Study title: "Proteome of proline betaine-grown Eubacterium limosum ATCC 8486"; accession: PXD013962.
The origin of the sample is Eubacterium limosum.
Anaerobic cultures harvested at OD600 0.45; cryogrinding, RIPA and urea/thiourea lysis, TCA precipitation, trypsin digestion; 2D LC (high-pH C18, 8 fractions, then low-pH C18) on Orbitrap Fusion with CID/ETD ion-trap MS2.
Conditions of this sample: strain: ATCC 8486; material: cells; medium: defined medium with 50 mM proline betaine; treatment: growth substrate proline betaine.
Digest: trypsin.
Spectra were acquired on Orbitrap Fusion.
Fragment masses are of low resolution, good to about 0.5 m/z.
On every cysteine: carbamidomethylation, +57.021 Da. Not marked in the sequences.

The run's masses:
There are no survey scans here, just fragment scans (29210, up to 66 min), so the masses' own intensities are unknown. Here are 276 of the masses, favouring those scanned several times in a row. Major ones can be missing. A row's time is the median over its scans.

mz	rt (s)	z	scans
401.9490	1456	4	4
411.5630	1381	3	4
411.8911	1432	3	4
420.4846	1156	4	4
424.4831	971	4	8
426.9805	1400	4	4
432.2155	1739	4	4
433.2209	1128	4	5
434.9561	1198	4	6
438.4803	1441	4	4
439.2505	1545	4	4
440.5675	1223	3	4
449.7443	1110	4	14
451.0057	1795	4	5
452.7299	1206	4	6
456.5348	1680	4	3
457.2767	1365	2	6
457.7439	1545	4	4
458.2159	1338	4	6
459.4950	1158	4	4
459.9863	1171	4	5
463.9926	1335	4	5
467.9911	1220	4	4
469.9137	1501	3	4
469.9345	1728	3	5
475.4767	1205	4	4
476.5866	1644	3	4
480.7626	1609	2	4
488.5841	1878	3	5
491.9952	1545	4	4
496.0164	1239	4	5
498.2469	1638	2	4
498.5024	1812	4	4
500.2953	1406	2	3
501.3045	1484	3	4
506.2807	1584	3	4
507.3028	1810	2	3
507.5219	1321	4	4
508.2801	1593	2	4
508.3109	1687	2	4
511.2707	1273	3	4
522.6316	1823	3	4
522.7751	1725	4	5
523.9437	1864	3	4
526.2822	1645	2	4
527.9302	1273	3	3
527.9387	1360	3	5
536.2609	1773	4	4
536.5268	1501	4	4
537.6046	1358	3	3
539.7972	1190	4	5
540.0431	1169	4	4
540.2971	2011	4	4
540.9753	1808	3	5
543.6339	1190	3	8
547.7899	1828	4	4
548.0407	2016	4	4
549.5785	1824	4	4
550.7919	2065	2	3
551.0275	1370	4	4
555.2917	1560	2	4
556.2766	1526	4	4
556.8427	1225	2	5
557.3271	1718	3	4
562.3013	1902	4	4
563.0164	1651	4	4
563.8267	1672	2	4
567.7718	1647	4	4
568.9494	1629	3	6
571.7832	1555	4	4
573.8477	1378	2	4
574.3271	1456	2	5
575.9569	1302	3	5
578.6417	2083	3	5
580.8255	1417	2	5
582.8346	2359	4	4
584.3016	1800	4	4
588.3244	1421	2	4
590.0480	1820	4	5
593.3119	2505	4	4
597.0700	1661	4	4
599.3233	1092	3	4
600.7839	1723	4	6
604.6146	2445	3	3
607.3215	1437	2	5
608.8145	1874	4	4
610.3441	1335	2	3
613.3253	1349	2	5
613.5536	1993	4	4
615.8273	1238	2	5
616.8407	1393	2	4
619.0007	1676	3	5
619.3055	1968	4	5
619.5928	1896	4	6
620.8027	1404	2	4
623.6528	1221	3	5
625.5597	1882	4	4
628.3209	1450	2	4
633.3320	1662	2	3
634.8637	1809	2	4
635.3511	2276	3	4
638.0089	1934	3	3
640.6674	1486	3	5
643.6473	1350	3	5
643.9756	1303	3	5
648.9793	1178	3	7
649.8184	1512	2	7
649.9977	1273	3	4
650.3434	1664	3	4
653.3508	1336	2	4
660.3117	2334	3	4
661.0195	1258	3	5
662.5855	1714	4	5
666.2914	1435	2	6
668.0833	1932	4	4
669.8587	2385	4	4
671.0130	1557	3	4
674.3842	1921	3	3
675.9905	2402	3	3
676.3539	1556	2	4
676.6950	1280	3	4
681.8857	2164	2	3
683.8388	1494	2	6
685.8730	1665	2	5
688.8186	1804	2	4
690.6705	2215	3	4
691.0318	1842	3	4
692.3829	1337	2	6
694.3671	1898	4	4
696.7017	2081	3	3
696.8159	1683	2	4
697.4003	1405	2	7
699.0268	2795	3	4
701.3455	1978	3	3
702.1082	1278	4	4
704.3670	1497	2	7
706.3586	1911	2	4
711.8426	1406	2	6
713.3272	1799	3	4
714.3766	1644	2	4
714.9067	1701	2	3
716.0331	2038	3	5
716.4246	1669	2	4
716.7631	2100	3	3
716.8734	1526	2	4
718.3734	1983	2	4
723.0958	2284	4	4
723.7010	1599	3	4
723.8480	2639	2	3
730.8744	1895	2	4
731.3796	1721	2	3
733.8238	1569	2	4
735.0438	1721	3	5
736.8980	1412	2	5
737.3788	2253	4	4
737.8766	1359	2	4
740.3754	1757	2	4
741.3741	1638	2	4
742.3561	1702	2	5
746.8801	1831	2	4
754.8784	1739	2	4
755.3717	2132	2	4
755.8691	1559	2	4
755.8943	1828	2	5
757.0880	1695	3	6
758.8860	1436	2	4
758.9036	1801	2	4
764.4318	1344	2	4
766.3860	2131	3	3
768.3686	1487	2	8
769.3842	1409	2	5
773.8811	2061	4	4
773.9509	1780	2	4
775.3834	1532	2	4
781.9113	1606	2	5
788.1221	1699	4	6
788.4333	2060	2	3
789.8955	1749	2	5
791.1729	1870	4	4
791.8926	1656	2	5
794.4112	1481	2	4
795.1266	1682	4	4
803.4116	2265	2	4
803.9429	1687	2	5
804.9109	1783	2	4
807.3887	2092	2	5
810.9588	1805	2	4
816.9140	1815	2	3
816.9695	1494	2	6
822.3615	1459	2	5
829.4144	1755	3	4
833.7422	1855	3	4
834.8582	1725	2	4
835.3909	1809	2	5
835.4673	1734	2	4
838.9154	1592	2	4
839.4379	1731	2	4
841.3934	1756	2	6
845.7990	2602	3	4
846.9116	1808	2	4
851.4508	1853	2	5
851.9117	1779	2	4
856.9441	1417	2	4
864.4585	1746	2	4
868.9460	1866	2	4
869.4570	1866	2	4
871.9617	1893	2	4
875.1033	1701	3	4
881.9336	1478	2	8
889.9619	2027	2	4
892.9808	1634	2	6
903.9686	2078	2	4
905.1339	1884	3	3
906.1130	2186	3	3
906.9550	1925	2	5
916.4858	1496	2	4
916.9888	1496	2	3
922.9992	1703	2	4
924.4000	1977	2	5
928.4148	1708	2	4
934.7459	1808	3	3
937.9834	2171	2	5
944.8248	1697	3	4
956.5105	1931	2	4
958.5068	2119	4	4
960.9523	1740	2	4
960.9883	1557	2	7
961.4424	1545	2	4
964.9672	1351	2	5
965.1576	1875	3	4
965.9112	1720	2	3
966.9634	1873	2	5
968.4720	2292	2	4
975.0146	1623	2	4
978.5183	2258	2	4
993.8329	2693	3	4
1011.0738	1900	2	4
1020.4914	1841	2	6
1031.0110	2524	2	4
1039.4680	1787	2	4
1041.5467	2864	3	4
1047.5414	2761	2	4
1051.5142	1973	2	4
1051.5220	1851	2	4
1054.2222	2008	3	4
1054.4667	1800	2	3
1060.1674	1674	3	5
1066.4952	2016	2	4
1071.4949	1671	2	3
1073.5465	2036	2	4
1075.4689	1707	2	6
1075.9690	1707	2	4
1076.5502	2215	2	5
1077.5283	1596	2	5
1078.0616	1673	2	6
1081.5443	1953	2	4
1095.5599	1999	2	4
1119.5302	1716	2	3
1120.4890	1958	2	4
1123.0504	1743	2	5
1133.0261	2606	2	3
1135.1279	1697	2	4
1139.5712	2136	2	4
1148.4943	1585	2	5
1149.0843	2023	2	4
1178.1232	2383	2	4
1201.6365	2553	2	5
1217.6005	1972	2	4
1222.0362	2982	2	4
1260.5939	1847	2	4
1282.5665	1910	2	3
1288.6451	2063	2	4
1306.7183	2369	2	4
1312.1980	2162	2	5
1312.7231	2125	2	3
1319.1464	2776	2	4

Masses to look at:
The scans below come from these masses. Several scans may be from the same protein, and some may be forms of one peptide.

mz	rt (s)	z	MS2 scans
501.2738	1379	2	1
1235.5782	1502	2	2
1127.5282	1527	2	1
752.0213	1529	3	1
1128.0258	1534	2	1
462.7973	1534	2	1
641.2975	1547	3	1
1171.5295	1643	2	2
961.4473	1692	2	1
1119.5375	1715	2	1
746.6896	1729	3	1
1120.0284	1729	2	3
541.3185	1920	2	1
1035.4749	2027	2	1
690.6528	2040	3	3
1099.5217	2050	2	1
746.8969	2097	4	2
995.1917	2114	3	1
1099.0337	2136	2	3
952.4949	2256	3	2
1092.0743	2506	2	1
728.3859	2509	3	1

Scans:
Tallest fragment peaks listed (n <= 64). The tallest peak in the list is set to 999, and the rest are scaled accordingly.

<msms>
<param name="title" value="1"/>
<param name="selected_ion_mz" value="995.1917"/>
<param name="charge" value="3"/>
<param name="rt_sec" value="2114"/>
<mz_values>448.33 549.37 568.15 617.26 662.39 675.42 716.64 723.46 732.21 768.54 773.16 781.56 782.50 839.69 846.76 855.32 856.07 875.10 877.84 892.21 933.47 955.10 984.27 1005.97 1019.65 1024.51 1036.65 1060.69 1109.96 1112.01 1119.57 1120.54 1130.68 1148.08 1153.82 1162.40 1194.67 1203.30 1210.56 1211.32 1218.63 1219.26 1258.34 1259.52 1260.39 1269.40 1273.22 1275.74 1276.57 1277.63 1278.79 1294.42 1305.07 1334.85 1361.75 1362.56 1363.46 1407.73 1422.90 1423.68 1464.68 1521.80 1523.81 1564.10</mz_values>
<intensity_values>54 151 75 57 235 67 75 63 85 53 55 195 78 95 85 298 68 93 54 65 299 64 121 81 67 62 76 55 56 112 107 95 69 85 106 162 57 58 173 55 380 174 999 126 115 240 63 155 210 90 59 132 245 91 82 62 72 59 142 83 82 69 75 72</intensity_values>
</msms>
Assignments: {"y11+": 1218.63, "b19++": 933.47, "b17++": 855.32, "y6+": 662.39, "b16++": 781.56, "y12+": 1275.74, "y5+": 549.37, "b22++": 1112.01, "y10+": 1119.57, "y10+ 13C": 1120.54, "b15++": 732.21, "b27++": 1361.75, "y14+": 1521.80, "y4+": 448.33}
Putative peptide: KVVISAPAGNDLPTVVFGVNEDVLTADDK
Match confidence: 0.99

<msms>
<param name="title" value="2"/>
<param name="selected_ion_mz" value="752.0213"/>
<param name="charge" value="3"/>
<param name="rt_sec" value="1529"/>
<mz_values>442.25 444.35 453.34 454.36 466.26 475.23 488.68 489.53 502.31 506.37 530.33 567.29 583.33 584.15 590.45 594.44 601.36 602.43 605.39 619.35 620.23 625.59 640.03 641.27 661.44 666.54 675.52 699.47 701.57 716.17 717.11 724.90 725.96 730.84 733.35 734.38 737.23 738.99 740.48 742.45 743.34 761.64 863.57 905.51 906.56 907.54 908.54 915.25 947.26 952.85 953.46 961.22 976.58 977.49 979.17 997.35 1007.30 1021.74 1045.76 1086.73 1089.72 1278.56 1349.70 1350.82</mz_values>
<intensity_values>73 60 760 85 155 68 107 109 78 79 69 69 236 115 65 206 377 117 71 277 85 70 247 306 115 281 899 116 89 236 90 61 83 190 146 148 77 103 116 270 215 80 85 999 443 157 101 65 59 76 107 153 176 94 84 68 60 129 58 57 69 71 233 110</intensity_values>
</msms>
Assignments: {"y8+": 905.51, "b13++": 675.52, "y8++": 453.34, "y8+ 13C": 906.56, "b13-H2O++": 666.54, "b12++": 640.03, "b11++": 583.33, "b13+": 1349.70, "y9+": 976.58, "y19++": 1021.74, "y6+": 661.44, "b13+ 13C": 1350.82, "y9+ 13C": 977.49, "y15++ or a9+": 863.57, "b5+": 442.25, "b12+": 1278.56, "y11++": 625.59, "y10+": 1089.72, "y4+": 475.23, "y5+": 590.45, "b20-H2O++": 1045.76}
Putative peptide: VISAASCTTNCLAPM(ox)ADTLNK
Match confidence: 0.99

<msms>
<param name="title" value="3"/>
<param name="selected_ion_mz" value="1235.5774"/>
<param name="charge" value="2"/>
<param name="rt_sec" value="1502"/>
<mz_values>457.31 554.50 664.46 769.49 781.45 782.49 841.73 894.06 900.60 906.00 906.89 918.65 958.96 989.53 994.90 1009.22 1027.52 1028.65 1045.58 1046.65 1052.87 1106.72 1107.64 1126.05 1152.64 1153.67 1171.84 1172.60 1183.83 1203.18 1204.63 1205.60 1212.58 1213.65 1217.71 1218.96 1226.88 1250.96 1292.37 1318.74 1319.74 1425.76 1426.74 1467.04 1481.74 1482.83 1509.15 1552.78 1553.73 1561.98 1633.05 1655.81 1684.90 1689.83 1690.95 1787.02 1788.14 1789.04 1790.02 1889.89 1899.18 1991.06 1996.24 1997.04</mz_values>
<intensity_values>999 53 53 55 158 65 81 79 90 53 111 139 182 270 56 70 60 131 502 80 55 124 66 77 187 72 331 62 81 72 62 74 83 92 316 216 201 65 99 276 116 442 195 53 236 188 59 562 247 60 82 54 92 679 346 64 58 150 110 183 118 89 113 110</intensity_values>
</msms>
Assignments: {"y4+": 457.31, "y15+": 1689.83, "y14+": 1552.78, "y9+": 1045.58, "b13+": 1425.76, "y15+ 13C": 1690.95, "y21++": 1171.84, "y11+": 1217.71, "y12+": 1318.74, "b9+": 989.53, "y13+": 1481.74, "precursor-H2O++": 1226.88, "b13+ 13C": 1426.74, "y13+ 13C": 1482.83, "b10+": 1152.64, "y17+": 1889.89, "b7+": 781.45, "y16+": 1789.04, "b8+": 918.65, "y12+ 13C": 1319.74, "y16+ 13C": 1790.02, "b15+": 1684.90, "b8-H2O+": 900.60, "y18+": 1991.06, "y9+ 13C": 1046.65, "b10+ 13C": 1153.67, "b7+ 13C": 782.49, "y9-H2O+": 1027.52, "y7-NH3+": 769.49, "b6-H2O+": 664.46}
Putative peptide: KGYMTTVHAYTGDQMTLDGPQR
Match confidence: 0.99

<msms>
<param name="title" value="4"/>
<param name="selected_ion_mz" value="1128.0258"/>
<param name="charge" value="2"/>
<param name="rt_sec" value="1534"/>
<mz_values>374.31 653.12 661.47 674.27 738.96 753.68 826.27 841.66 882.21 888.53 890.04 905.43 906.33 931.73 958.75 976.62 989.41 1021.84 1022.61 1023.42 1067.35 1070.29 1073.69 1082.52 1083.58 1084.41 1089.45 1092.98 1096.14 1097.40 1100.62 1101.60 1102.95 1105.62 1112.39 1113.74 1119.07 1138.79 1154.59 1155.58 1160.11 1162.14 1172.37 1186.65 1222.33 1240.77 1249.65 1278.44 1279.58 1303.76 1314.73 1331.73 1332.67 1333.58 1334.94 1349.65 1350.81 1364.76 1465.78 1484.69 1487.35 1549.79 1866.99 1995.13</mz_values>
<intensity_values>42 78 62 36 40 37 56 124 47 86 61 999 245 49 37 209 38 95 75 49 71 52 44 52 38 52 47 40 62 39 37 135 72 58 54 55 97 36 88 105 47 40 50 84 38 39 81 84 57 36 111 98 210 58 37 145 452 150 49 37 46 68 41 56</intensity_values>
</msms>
Against scan 2, this peptide measures about 0.99 Da heavier. Recurring here: that scan's y8+, y9+ and y19++.
Assignments: {"y8+": 905.43, "b13+": 1350.81, "y8+ 13C": 906.33, "b13-H2O+": 1332.67, "y9+": 976.62, "y12+": 1364.76, "precursor-H2O++": 1119.07, "y19++": 1021.84, "y8-NH3+": 888.53, "y11+": 1249.65, "y14-NH3+": 1549.79, "b19+": 1995.13, "y13+": 1465.78, "y3+": 374.31, "y17-H2O+": 1866.99, "b10-NH3+": 989.41}
Putative peptide: VISAASCTTN(deam)CLAPM(ox)ADTLNK
Match confidence: 0.98

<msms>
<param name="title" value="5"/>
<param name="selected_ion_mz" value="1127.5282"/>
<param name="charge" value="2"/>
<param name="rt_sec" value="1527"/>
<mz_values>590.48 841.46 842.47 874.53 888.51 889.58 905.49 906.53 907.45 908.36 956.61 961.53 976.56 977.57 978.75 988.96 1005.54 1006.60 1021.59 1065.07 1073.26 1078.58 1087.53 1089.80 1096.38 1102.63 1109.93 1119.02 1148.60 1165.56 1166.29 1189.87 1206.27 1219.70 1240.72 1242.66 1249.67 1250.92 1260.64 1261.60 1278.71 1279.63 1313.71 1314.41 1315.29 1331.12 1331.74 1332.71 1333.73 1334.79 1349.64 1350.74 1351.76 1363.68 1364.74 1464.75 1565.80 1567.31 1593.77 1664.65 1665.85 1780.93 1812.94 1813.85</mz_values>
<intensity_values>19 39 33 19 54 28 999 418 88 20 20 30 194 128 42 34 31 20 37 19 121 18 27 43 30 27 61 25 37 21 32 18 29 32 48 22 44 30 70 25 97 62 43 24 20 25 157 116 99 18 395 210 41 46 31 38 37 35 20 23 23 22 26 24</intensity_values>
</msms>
The same neutral mass as scan 2, at another charge and at about the same time. The peaks in common include scan 2's b12+, b13+, y5+, y8+, y9+ and y19++.
Assignments: {"y8+": 905.49, "y8+ 13C": 906.53, "b13+": 1349.64, "b13+ 13C": 1350.74, "y9+": 976.56, "b13-H2O+": 1331.74, "y9+ 13C": 977.57, "b13-H2O+ 13C": 1332.71, "b12+": 1278.71, "b12-H2O+": 1260.64, "b12+ 13C": 1279.63, "y8-NH3+": 888.51, "y12+": 1363.68, "y11+": 1249.67, "y13+": 1464.75, "b11-NH3+": 1148.60, "y19++": 1021.59, "y12+ 13C": 1364.74, "b10+": 1005.54, "y8-NH3+ 13C": 889.58, "y16+": 1812.94, "y16+ 13C": 1813.85, "b11+": 1165.56, "b15+": 1593.77, "b10+ 13C": 1006.60, "y5+": 590.48}
Putative peptide: VISAASCTTNCLAPM(ox)ADTLNK
Match confidence: 0.99

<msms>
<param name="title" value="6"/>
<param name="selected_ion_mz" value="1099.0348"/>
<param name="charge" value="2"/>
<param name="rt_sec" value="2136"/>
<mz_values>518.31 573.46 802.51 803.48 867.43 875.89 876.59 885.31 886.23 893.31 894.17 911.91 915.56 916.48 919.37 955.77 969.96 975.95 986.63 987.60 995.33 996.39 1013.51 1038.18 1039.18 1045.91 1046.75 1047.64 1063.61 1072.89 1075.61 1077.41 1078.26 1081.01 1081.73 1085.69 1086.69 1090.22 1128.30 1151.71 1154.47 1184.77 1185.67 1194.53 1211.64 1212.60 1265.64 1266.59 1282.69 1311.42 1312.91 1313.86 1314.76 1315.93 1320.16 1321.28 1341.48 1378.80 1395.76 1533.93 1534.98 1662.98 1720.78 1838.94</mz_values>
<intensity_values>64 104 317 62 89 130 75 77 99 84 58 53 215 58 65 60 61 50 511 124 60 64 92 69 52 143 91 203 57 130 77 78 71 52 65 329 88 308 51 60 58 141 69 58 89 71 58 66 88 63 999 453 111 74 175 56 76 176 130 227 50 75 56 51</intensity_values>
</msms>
Assignments: {"y9+": 986.63, "y10+": 1085.69, "y7+": 802.51, "precursor-H2O++": 1090.22, "y14+": 1533.93, "y8+": 915.56, "b13-NH3+": 1378.80, "y11+": 1184.77, "b13+": 1395.76, "y9+ 13C": 987.60, "y5+": 573.46, "b9+": 1013.51, "b11+": 1211.64, "b8-NH3+": 867.43, "b12+": 1282.69, "y10+ 13C": 1086.69, "y15+": 1662.98, "b11+ 13C": 1212.60, "y11+ 13C": 1185.67, "b9-NH3+": 996.39, "b5-NH3+": 518.31, "y7+ 13C": 803.48, "y8+ 13C": 916.48, "b11-NH3+": 1194.53, "b12-NH3+": 1265.64, "b17+": 1838.94, "y14+ 13C": 1534.98}
Putative peptide: QMFGAEGYEVVAINDLTSPR
Match confidence: 0.99

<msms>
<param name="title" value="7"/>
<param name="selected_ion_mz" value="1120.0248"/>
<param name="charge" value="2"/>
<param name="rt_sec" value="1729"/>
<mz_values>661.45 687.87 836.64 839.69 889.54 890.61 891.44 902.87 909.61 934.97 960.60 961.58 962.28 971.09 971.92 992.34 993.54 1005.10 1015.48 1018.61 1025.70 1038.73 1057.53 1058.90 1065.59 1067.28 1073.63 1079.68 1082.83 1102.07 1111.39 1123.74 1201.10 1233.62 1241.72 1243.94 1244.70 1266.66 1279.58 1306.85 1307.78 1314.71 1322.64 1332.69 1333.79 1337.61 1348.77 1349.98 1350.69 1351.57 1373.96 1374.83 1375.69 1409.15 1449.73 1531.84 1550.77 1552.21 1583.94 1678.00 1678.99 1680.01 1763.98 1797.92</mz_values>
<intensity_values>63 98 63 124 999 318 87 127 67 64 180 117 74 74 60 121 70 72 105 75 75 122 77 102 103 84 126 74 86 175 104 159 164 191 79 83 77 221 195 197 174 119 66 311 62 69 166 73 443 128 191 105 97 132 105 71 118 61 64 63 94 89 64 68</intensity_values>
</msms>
Compared with scan 4, the neutral mass is about 16.00 Da lighter. Recurring here: that scan's b13+. Shifted by that mass: that scan's y8+ to 889.54, y9+ to 960.60, y11+ to 1233.62, y12+ to 1348.77, y13+ to 1449.73.
Assignments: {"y8+": 889.54, "b13+": 1350.69, "y8+ 13C": 890.61, "b13-H2O+": 1332.69, "b12+": 1279.58, "y11+": 1233.62, "y9+": 960.60, "y12+": 1348.77, "b13+ 13C": 1351.57, "y10+": 1073.63, "y14+": 1550.77, "y9+ 13C": 961.58, "y13+": 1449.73, "precursor-H2O++": 1111.39, "y19-H2O++": 1005.10, "y16+": 1797.92, "a13+": 1322.64, "y17++": 934.97, "y6+": 661.45}
Putative peptide: VISAASCTTN(deam)CLAPMADTLNK
Match confidence: 0.99

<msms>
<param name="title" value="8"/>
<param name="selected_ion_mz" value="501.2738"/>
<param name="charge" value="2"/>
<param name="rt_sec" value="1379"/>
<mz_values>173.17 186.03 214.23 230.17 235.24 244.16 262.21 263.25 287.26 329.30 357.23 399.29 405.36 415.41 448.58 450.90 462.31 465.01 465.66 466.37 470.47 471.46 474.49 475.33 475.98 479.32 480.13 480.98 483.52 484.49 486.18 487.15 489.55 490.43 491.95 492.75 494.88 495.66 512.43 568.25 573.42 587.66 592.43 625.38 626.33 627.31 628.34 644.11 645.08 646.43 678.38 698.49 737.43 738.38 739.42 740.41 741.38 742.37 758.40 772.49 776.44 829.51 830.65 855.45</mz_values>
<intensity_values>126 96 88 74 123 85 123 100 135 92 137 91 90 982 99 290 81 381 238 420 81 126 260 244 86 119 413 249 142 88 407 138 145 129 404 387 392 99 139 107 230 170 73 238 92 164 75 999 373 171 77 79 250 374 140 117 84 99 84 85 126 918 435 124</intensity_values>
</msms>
Assignments: {"y7++": 415.41, "y7+": 829.51, "y7+ 13C": 830.65, "precursor-H2O++": 491.95, "y8++": 450.90, "y5+": 625.38, "b6+": 627.31, "y4+": 512.43, "y3-H2O+": 357.23, "b2+": 173.17, "b8+": 855.45, "y2+": 262.21, "y5+ 13C": 626.33, "y6+": 772.49, "y2-H2O+": 244.16, "b6+ 13C": 628.34, "b3+": 230.17}
Putative peptide: TAGFLHLDK
Match confidence: 0.99

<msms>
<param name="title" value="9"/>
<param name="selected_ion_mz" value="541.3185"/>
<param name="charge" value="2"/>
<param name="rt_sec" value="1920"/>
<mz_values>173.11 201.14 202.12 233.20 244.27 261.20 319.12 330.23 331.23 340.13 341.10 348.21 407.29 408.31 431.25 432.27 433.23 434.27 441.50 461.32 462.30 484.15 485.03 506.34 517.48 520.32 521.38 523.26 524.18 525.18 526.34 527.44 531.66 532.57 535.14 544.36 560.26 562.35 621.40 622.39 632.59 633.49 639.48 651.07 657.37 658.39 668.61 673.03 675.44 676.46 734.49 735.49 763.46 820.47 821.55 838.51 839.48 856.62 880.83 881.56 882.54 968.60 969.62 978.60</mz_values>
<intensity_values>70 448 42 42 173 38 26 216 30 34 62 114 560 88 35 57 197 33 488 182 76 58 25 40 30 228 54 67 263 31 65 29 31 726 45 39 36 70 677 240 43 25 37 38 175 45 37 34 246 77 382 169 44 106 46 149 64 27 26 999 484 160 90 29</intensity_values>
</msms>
Assignments: {"y7+": 881.56, "precursor-H2O++": 532.57, "y5+": 621.40, "y3+": 407.29, "y7++": 441.50, "y7+ 13C": 882.54, "b2+": 201.14, "y6+": 734.49, "b6+": 675.44, "y5+ 13C": 622.39, "y4+": 520.32, "b3-H2O+": 330.23, "b4+": 461.32, "b6-H2O+": 657.37, "y2+": 244.27, "y6+ 13C": 735.49, "y8+": 968.60, "b7+": 838.51, "b3+": 348.21, "b7-H2O+": 820.47, "y8+ 13C": 969.62, "y3+ 13C": 408.31, "b6+ 13C": 676.46, "b4+ 13C": 462.30, "a2+": 173.11, "b5+": 562.35, "b7+ 13C": 839.48, "y4+ 13C": 521.38, "b7-H2O+ 13C": 821.55, "b6-H2O+ 13C": 658.39, "b5-H2O+": 544.36}
Putative peptide: LSFITLYPK
Match confidence: 0.99

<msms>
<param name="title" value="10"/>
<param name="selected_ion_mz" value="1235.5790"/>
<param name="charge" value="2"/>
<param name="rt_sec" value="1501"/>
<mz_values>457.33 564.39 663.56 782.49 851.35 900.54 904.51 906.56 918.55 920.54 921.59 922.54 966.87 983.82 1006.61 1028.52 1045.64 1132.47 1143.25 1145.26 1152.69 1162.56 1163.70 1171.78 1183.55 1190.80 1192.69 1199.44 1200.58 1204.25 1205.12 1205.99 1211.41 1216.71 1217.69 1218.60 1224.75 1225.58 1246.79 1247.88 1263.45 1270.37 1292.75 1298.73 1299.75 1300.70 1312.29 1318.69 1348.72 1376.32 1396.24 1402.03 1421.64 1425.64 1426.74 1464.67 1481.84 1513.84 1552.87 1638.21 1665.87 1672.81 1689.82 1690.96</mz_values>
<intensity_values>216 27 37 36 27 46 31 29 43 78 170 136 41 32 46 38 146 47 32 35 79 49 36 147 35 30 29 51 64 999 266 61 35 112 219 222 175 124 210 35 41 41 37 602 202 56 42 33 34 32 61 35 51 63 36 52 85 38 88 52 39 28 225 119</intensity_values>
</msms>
Same precursor as scan 3 and at about the same time. The peaks in common include scan 3's y4+, y9+, y11+, y12+, y13+, y14+, y15+ and y21++.
Assignments: {"y15+": 1689.82, "y11+": 1217.69, "y4+": 457.33, "y21++": 1171.78, "y9+": 1045.64, "y15+ 13C": 1690.96, "y14+": 1552.87, "y13+": 1481.84, "b10+": 1152.69, "y11-NH3+": 1200.58, "b13+": 1425.64, "y13-NH3+": 1464.67, "b8+": 918.55, "y9-NH3+": 1028.52, "b12-H2O+": 1292.75, "b13+ 13C": 1426.74, "y12+": 1318.69, "y20++": 1143.25, "y15-NH3+": 1672.81, "b5-NH3+": 564.39}
Putative peptide: KGYMTTVHAYTGDQMTLDGPQR
Match confidence: 0.90

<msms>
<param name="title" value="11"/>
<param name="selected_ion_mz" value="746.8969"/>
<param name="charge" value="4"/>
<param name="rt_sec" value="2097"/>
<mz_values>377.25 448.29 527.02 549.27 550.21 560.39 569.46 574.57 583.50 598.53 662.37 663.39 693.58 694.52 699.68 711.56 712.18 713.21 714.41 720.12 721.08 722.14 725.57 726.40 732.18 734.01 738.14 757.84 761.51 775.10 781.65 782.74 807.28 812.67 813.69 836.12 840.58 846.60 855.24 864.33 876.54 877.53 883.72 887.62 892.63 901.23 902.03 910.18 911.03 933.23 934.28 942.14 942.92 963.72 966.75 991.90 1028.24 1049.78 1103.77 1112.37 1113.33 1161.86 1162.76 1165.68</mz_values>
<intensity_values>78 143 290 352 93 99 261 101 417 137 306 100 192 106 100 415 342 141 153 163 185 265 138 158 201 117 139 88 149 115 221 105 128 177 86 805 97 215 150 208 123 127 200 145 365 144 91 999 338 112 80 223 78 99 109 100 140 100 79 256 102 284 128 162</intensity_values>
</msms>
Assignments: {"y17++": 910.18, "b12++": 583.50, "y5+": 549.27, "y13++": 712.18, "y6+": 662.37, "b11++": 527.02, "b23++": 1161.86, "b22++": 1112.37, "b16++": 781.65, "b15++": 732.18, "b18++": 883.72, "b12+": 1165.68, "b17++": 855.24, "y7+ or y14++": 761.51, "y4+": 448.29, "b6+": 598.53, "y8+": 876.54, "b19++": 933.23, "y18++": 966.75, "y6+ 13C": 663.39, "y10++": 560.39, "y5+ 13C": 550.21, "y3+": 377.25}
Putative peptide: KVVISAPAGNDLPTVVFGVNEDVLTADDK selected as M+1
Match confidence: 0.99

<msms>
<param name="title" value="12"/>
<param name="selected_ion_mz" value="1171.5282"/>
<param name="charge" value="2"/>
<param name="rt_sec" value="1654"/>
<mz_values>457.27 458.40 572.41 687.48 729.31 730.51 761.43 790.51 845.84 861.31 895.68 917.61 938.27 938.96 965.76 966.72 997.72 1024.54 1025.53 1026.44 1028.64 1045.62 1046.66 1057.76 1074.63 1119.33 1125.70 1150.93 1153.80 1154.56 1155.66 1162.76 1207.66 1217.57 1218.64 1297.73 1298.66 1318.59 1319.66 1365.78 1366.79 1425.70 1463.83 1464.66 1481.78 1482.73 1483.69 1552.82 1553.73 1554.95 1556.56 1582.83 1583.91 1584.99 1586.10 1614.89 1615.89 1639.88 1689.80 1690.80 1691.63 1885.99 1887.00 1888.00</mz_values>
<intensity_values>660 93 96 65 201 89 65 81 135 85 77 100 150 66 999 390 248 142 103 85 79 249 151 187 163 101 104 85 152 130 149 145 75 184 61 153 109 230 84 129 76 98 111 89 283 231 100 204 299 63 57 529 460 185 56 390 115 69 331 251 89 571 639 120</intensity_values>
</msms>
Relative to scan 3, this peptide measures about 128.10 Da lighter. Recurring here: that scan's y4+, y9+, y11+, y12+, y13+, y14+ and y15+. Moved by the same mass: scan 3's b8+ to 790.51 (b7+ here), b9+ to 861.31 (b8+ here), b10+ to 1024.54 (b9+ here), b13+ to 1297.73 (b12+ here), b15+ to 1556.56 (b14+ here).
Assignments: {"y4+": 457.27, "b17+ 13C": 1887.00, "b17+": 1885.99, "y15+": 1689.80, "y13+": 1481.78, "y15+ 13C": 1690.80, "y9+": 1045.62, "y13+ 13C": 1482.73, "y12+": 1318.59, "y14+": 1552.82, "y11+": 1217.57, "b12+": 1297.73, "y9+ 13C": 1046.66, "precursor-H2O++": 1162.76, "b9+": 1024.54, "y15++": 845.84, "y13-H2O+": 1463.83, "b12+ 13C": 1298.66, "b10+": 1125.70, "b9+ 13C": 1025.53, "y8+": 917.61, "b13+": 1425.70, "y5+": 572.41, "y4+ 13C": 458.40, "y13-H2O+ 13C": 1464.66, "b8+": 861.31, "y12+ 13C": 1319.66, "b7+": 790.51, "y9-NH3+": 1028.64, "b15-H2O+": 1639.88, "y11+ 13C": 1218.64, "b14+": 1556.56}
Putative peptide: GYMTTVHAYTGDQMTLDGPQR
Match confidence: 0.99

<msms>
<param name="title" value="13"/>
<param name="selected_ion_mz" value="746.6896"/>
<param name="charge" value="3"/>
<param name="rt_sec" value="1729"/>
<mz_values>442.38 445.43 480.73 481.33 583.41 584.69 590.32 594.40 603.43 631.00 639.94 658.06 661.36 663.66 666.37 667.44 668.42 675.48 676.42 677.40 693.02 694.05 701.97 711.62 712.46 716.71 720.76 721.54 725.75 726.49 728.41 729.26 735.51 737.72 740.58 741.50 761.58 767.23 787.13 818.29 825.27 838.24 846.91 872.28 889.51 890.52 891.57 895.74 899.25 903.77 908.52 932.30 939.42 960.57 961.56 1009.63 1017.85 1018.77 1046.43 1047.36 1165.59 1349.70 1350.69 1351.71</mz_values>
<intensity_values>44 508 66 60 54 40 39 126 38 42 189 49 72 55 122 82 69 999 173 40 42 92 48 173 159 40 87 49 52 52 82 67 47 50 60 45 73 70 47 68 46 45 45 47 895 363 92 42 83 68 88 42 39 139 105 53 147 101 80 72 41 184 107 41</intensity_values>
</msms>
Relative to scan 5, this peptide measures about 15.99 Da lighter. Recurring here: that scan's b11+, b13+ and y5+. Moved by the same mass: scan 5's y8+ to 889.51, y9+ to 960.57.
Assignments: {"b13++": 675.48, "y8+": 889.51, "y8++": 445.43, "y8+ 13C": 890.52, "b12++": 639.94, "b13+": 1349.70, "y9+": 960.57, "b13+ 13C": 1350.69, "y9+ 13C": 961.56, "y16++": 899.25, "b20++": 1046.43, "b11++": 583.41, "b5+": 442.38, "b11+": 1165.59, "y5+": 590.32}
Putative peptide: VISAASCTTNCLAPMADTLNK
Match confidence: 0.90

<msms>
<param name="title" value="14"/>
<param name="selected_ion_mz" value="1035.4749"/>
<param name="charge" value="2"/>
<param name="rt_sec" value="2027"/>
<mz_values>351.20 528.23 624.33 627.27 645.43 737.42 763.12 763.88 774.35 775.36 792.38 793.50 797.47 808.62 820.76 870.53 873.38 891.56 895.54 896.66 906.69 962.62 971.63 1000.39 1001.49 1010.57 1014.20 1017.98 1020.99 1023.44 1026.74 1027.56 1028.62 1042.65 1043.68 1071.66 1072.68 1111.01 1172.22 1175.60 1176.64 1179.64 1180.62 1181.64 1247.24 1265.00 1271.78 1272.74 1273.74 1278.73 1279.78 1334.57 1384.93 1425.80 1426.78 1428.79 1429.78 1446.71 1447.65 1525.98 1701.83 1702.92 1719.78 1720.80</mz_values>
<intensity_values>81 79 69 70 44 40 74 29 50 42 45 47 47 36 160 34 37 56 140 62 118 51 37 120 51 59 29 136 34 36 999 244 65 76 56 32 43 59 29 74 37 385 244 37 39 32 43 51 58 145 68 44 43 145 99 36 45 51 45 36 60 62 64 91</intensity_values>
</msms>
Assignments: {"precursor-H2O++": 1026.74, "y11+": 1179.64, "y11+ 13C": 1180.62, "y15++": 820.76, "y13+": 1425.80, "y12+": 1278.73, "y9+": 895.54, "y17++": 906.69, "y13+ 13C": 1426.78, "y3+": 351.20, "b5-H2O+": 528.23, "y10+": 1042.65, "y14++": 763.12, "b10+": 1175.60, "b6-H2O+": 627.27, "y6+": 624.33, "y12+ 13C": 1279.78, "b16+": 1719.78, "y9+ 13C": 896.66, "b16-H2O+ 13C": 1702.92, "b16-H2O+": 1701.83, "b9-H2O+": 1010.57, "b8+": 891.56, "y10+ 13C": 1043.68, "b13+": 1446.71, "b7-H2O+": 774.35, "b7+": 792.38, "b13+ 13C": 1447.65, "b6+": 645.43, "y7+": 737.42, "b10+ 13C": 1176.64, "b8-H2O+": 873.38, "b13-H2O+": 1428.79, "y8+": 808.62}
Putative peptide: EEGDDVFVHFSAITGDGFK
Match confidence: 0.99

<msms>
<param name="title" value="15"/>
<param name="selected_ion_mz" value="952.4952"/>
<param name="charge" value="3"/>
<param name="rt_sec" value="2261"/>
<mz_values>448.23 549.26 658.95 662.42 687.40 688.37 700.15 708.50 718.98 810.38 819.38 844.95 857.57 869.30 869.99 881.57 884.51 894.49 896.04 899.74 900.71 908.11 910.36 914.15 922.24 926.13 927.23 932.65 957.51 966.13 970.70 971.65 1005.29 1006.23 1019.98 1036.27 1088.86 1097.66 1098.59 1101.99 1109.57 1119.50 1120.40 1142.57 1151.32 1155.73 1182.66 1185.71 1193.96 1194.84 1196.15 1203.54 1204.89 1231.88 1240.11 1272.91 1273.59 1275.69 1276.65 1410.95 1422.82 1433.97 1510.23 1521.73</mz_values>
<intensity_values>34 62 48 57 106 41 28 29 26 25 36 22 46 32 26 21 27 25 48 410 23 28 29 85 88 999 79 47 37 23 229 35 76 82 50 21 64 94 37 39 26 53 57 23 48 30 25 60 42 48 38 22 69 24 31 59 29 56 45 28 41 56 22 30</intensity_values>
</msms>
Against scan 1, the neutral mass is about 128.09 Da lighter. The peaks in common include scan 1's y4+, y5+, y6+, y10+, y12+ and y14+.
Assignments: {"b19++": 926.13, "b22++": 1097.66, "y5+": 549.26, "y25++": 1272.91, "y6+": 662.42, "b15+": 1433.97, "y12+": 1275.69, "y10+": 1119.50, "y12+ 13C": 1276.65, "y13+": 1422.82, "y4+": 448.23, "y14+": 1521.73, "y21++": 1109.57}
Putative peptide: VVISAPAGNDLPTVVFGVNEDVLTADDK
Match confidence: 0.90

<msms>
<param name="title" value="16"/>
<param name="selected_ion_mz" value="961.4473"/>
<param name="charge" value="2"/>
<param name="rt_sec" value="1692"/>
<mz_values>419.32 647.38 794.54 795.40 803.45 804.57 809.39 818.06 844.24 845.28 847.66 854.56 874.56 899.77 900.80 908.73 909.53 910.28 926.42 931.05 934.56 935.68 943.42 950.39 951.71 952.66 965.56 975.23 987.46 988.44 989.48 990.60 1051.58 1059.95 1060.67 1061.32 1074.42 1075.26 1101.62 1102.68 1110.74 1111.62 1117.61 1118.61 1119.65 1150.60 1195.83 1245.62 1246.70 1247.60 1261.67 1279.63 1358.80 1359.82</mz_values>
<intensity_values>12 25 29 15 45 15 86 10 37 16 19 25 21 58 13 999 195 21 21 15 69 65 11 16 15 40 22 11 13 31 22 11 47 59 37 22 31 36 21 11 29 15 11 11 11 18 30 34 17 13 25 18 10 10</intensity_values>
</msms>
Assignments: {"y9+": 1051.58, "y7+": 803.45, "precursor-H2O++": 952.66, "y11-H2O+": 1261.67, "b10-H2O+": 1101.62, "y7+ 13C": 804.57, "b10-H2O+ 13C": 1102.68}
Putative peptide: TLNEGQEVTFDTEEGPR
Match confidence: 0.90
Other candidates: SFVDNLGAQDAGVEVDER selected as M+1 0.05
More than one sequence is compatible with the scan.

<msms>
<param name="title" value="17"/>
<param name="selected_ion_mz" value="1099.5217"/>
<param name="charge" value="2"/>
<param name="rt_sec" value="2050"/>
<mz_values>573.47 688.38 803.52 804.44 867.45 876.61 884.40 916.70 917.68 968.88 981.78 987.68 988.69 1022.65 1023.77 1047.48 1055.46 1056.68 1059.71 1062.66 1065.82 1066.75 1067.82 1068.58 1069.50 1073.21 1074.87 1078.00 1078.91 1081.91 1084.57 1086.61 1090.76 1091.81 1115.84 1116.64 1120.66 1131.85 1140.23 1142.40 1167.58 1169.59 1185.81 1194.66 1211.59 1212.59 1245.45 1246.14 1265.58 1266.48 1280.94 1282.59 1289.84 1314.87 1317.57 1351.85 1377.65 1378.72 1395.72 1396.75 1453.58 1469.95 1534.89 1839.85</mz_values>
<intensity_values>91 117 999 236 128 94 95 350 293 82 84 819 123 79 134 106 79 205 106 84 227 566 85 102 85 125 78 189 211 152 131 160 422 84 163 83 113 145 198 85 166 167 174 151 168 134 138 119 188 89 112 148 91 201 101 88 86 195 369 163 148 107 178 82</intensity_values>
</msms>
Against scan 6, this peptide measures about 0.97 Da heavier. The peaks in common include that scan's b11+, b12+, b13+ and y5+.
Assignments: {"y7+": 803.52, "y9+": 987.68, "precursor-H2O++": 1090.76, "b13+": 1395.72, "y8+": 916.70, "y7+ 13C": 804.44, "y12+": 1314.87, "b13-NH3+": 1378.72, "b12-NH3+": 1265.58, "y14+": 1534.89, "y11+": 1185.81, "b11+": 1211.59, "b13+ 13C": 1396.75, "y10+": 1086.61, "b11-NH3+": 1194.66, "b12+": 1282.59, "b11+ 13C": 1212.59, "b8-NH3+": 867.45, "y9+ 13C": 988.69, "y6+": 688.38, "b8+": 884.40, "y5+": 573.47, "b12-NH3+ 13C": 1266.48, "b13-H2O+": 1377.65, "b17+": 1839.85}
Putative peptide: QMFGAEGYEVVAIN(deam)DLTSPR
Match confidence: 0.98

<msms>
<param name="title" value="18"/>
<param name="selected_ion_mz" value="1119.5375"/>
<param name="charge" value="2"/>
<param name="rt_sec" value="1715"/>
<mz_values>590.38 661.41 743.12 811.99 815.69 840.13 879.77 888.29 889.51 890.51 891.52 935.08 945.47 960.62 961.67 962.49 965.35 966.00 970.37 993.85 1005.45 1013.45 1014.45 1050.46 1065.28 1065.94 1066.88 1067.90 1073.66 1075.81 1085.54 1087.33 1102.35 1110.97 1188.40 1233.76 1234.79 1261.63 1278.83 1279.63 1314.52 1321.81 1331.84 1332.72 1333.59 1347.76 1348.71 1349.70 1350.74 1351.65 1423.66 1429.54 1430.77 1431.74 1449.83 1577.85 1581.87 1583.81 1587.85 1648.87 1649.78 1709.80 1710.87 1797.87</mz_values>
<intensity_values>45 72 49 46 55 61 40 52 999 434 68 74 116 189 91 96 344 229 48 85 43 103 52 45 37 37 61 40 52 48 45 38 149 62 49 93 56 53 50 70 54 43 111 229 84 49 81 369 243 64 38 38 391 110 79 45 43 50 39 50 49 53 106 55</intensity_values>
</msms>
Same neutral mass as scan 13, in a different charge state and at about the same time. The peaks in common include that scan's b13+, y5+, y8+ and y9+.
Assignments: {"y8+": 889.51, "y8+ 13C": 890.51, "y13-H2O+": 1430.77, "b13+": 1349.70, "b13+ 13C": 1350.74, "b13-NH3+": 1332.72, "y9+": 960.62, "y19++": 1013.45, "y11+": 1233.76, "y9+ 13C": 961.67, "b13-NH3+ 13C": 1333.59, "b9+": 891.52, "y11+ 13C": 1234.79, "b12-NH3+": 1261.63, "y15+": 1709.80, "y10+": 1073.66, "b16+": 1648.87, "y12+": 1347.76, "b16+ 13C": 1649.78, "y5+": 590.38, "b15+": 1577.85, "b10+": 1005.45}
Putative peptide: VISAASCTTNCLAPMADTLNK
Match confidence: 0.90

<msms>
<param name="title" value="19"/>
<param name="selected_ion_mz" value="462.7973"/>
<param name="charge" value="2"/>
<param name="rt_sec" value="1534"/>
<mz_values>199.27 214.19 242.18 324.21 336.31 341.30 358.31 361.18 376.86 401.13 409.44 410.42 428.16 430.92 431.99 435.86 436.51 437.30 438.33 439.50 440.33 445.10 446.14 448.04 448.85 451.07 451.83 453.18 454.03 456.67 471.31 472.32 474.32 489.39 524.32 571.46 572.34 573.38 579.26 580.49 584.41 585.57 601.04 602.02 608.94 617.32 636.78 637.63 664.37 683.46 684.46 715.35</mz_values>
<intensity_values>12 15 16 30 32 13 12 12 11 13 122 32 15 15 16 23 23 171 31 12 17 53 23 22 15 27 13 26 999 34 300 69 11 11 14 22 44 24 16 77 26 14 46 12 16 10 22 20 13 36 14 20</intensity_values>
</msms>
Assignments: {"precursor-H2O++": 454.03, "y4+": 471.31, "b4-NH3+": 437.30, "y4+ 13C": 472.32, "y6+": 683.46, "b4-NH3+ 13C": 438.33, "b3-NH3+": 324.21, "y5+": 584.41, "y6+ 13C": 684.46}
Putative peptide: QLVIPINK
Match confidence: 0.99

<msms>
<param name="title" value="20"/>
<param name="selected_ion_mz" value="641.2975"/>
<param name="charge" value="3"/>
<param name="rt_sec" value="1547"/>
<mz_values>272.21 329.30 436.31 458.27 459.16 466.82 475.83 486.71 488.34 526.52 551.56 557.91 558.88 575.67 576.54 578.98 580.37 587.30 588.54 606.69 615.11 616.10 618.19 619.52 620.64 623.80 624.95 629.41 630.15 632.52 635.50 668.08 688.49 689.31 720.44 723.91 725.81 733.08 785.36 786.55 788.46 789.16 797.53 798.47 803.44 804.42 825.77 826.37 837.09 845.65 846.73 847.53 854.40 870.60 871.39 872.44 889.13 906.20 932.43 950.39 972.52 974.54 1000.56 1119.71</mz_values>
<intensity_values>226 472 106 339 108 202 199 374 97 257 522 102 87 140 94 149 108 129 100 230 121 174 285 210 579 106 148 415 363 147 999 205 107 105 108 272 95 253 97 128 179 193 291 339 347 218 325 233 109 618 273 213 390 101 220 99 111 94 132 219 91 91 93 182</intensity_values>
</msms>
Assignments: {"precursor-H2O+++": 635.50, "b10-H2O++": 551.56, "y3+ or b3+": 329.30, "y15++": 854.40, "b9++": 486.71, "y7+": 803.44, "y4+ or b4+": 458.27, "b15++": 825.77, "y14++ or b14++": 797.53, "b11++": 618.19, "b13-H2O++ or y13-H2O++": 723.91, "y9++": 526.52, "y13++ or b13++": 733.08, "y2+": 272.21, "b8+": 871.39, "y8+": 950.39, "y7+ 13C": 804.42, "y8++": 475.83, "b10+": 1119.71, "b14-H2O++ or y14-H2O++": 788.46, "y10++": 575.67, "y5+": 587.30, "y6+": 688.49, "b8++": 436.31, "b8+ 13C": 872.44, "y7-H2O+": 785.36, "b9+": 972.52}
Putative peptide: TLNEGQEVTFDTEEGPR
Match confidence: 0.99

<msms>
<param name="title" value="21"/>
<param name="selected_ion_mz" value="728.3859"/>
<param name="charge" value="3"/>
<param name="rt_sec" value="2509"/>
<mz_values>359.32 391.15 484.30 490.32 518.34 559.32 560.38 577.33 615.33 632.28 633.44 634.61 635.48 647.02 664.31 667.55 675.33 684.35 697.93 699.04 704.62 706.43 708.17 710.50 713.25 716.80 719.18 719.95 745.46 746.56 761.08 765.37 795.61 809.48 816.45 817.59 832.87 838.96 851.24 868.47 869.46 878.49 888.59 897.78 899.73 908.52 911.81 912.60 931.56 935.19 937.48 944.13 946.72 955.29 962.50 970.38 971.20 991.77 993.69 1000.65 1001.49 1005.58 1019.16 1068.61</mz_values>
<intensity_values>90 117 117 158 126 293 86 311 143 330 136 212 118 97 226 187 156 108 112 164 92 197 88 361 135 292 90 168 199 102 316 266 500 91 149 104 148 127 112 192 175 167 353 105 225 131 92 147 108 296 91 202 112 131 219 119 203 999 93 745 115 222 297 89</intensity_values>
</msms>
Assignments: {"y5+": 632.28, "b19++": 1019.16, "b5+": 559.32, "b18++": 962.50, "y6+": 745.46, "b8+": 868.47, "b14++": 719.95, "y7+": 816.45, "y5-NH3+ or y11++": 615.33, "y5+ 13C": 633.44, "y4+": 518.34, "b13++": 684.35, "y6+ 13C": 746.56, "b9-H2O+": 937.48, "b10+": 1068.61, "b5+ 13C": 560.38}
Putative peptide: NESDLPVISIGLEALNEEIK
Match confidence: 0.99

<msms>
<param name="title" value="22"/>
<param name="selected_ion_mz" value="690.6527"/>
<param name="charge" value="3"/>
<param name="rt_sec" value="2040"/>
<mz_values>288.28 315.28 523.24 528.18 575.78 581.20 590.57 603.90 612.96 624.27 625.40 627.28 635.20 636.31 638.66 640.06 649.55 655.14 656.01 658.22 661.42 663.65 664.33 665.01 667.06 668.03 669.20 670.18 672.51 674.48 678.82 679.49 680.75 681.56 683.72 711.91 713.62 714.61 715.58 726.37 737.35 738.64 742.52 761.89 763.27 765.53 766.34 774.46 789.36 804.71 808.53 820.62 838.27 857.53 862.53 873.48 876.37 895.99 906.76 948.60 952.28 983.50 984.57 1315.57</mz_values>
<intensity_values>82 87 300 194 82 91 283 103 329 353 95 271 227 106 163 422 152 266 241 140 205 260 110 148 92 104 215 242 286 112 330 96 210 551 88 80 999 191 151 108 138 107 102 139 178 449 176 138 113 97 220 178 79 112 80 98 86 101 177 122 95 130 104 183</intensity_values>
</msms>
Same neutral mass as scan 14, in a different charge state and at about the same time. Recurring here: scan 14's y6+, y7+, y8+, y14++, y15++ and y17++.
Assignments: {"y13++": 713.62, "b14-H2O++": 765.53, "y12++": 640.06, "y6+": 624.27, "y5+": 523.24, "y11++": 590.57, "b6-H2O+": 627.28, "y8+": 808.53, "b5-H2O+": 528.18, "b12-H2O+": 1315.57, "y14++": 763.27, "y15++": 820.62, "y17++": 906.76, "b14++": 774.46, "y7+": 737.35, "y6+ 13C": 625.40}
Putative peptide: EEGDDVFVHFSAITGDGFK
Match confidence: 0.99

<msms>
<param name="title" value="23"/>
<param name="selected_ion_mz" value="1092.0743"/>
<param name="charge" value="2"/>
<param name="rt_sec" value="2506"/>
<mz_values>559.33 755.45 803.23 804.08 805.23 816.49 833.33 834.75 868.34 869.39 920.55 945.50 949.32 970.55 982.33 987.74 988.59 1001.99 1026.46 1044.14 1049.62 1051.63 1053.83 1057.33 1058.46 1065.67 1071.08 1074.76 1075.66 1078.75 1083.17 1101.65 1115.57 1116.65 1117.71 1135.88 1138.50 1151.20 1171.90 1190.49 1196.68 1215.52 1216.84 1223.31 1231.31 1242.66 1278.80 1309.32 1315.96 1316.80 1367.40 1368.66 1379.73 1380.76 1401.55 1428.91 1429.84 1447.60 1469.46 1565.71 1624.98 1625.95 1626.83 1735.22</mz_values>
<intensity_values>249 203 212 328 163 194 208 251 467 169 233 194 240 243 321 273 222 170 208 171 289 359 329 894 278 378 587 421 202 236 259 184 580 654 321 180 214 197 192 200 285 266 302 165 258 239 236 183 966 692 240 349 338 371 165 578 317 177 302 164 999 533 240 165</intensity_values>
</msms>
The same neutral mass as scan 21, at another charge and at about the same time. Shared peaks include that scan's b5+, b8+ and y7+.
Assignments: {"y15+": 1624.98, "y12+": 1315.96, "y12+ 13C": 1316.80, "y10+": 1115.57, "y13+": 1428.91, "y15+ 13C": 1625.95, "b8+": 868.34, "y13+ 13C": 1429.84, "precursor-H2O++": 1083.17, "b5+": 559.33, "y18++": 970.55, "b7+": 755.45, "y8+": 945.50, "y7+": 816.49, "b8+ 13C": 869.39}
Putative peptide: NESDLPVISIGLEALNEEIK
Match confidence: 0.90

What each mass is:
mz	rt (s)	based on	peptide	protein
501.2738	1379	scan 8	TAGFLHLDK	Uncharacterized protein (A0ABT5UK72)
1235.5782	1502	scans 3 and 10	KGYMTTVHAYTGDQMTLDGPQR	gap
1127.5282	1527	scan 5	VISAASCTTNCLAPM(ox)ADTLNK	gap
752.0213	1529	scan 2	VISAASCTTNCLAPM(ox)ADTLNK	gap
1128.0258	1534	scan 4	VISAASCTTN(deam)CLAPM(ox)ADTLNK	gap
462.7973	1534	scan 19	QLVIPINK	Uncharacterized protein (A0ABT5UK72)
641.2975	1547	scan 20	TLNEGQEVTFDTEEGPR	Cold-shock protein (A0AAC9QUR8)
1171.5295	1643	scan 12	GYMTTVHAYTGDQMTLDGPQR	gap
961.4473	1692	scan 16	TLNEGQEVTFDTEEGPR	Cold-shock protein (A0AAC9QUR8)
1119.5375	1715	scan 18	VISAASCTTNCLAPMADTLNK	gap
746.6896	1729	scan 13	VISAASCTTNCLAPMADTLNK	gap
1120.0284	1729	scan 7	VISAASCTTN(deam)CLAPMADTLNK	gap
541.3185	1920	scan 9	LSFITLYPK	Uncharacterized protein (A0ABT5UK72)
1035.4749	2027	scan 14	EEGDDVFVHFSAITGDGFK	Cold-shock protein (A0AAC9QUR8)
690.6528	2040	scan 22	EEGDDVFVHFSAITGDGFK	Cold-shock protein (A0AAC9QUR8)
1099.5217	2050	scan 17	QMFGAEGYEVVAIN(deam)DLTSPR	gap
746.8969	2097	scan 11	KVVISAPAGNDLPTVVFGVNEDVLTADDK selected as M+1	gap
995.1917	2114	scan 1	KVVISAPAGNDLPTVVFGVNEDVLTADDK	gap
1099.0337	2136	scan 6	QMFGAEGYEVVAINDLTSPR	gap
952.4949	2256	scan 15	VVISAPAGNDLPTVVFGVNEDVLTADDK	gap
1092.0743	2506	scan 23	NESDLPVISIGLEALNEEIK	Uncharacterized protein (A0ABT5UK72)
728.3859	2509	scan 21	NESDLPVISIGLEALNEEIK	Uncharacterized protein (A0ABT5UK72)

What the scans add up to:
- Scans 1, 2, 3, 4, 5, 6, 7, 10, 11, 12, 13, 15, 17 and 18: 6 peptides of Glyceraldehyde-3-phosphate dehydrogenase (gap, A0AAC9QQJ1). These scans cover residues 20-39, 118-167 and 173-194 of its 337 residues.
- Scans 8, 9, 19, 21 and 23: 4 peptides of Uncharacterized protein (PTZ04_03450, A0ABT5UK72). These scans cover residues 138-146, 165-172, 185-204 and 249-257 of its 273 residues.
- Scans 14, 16, 20 and 22: 2 peptides of Cold-shock protein (B2M23_10720, A0AAC9QUR8). These scans cover residues 21-56 of its 66 residues.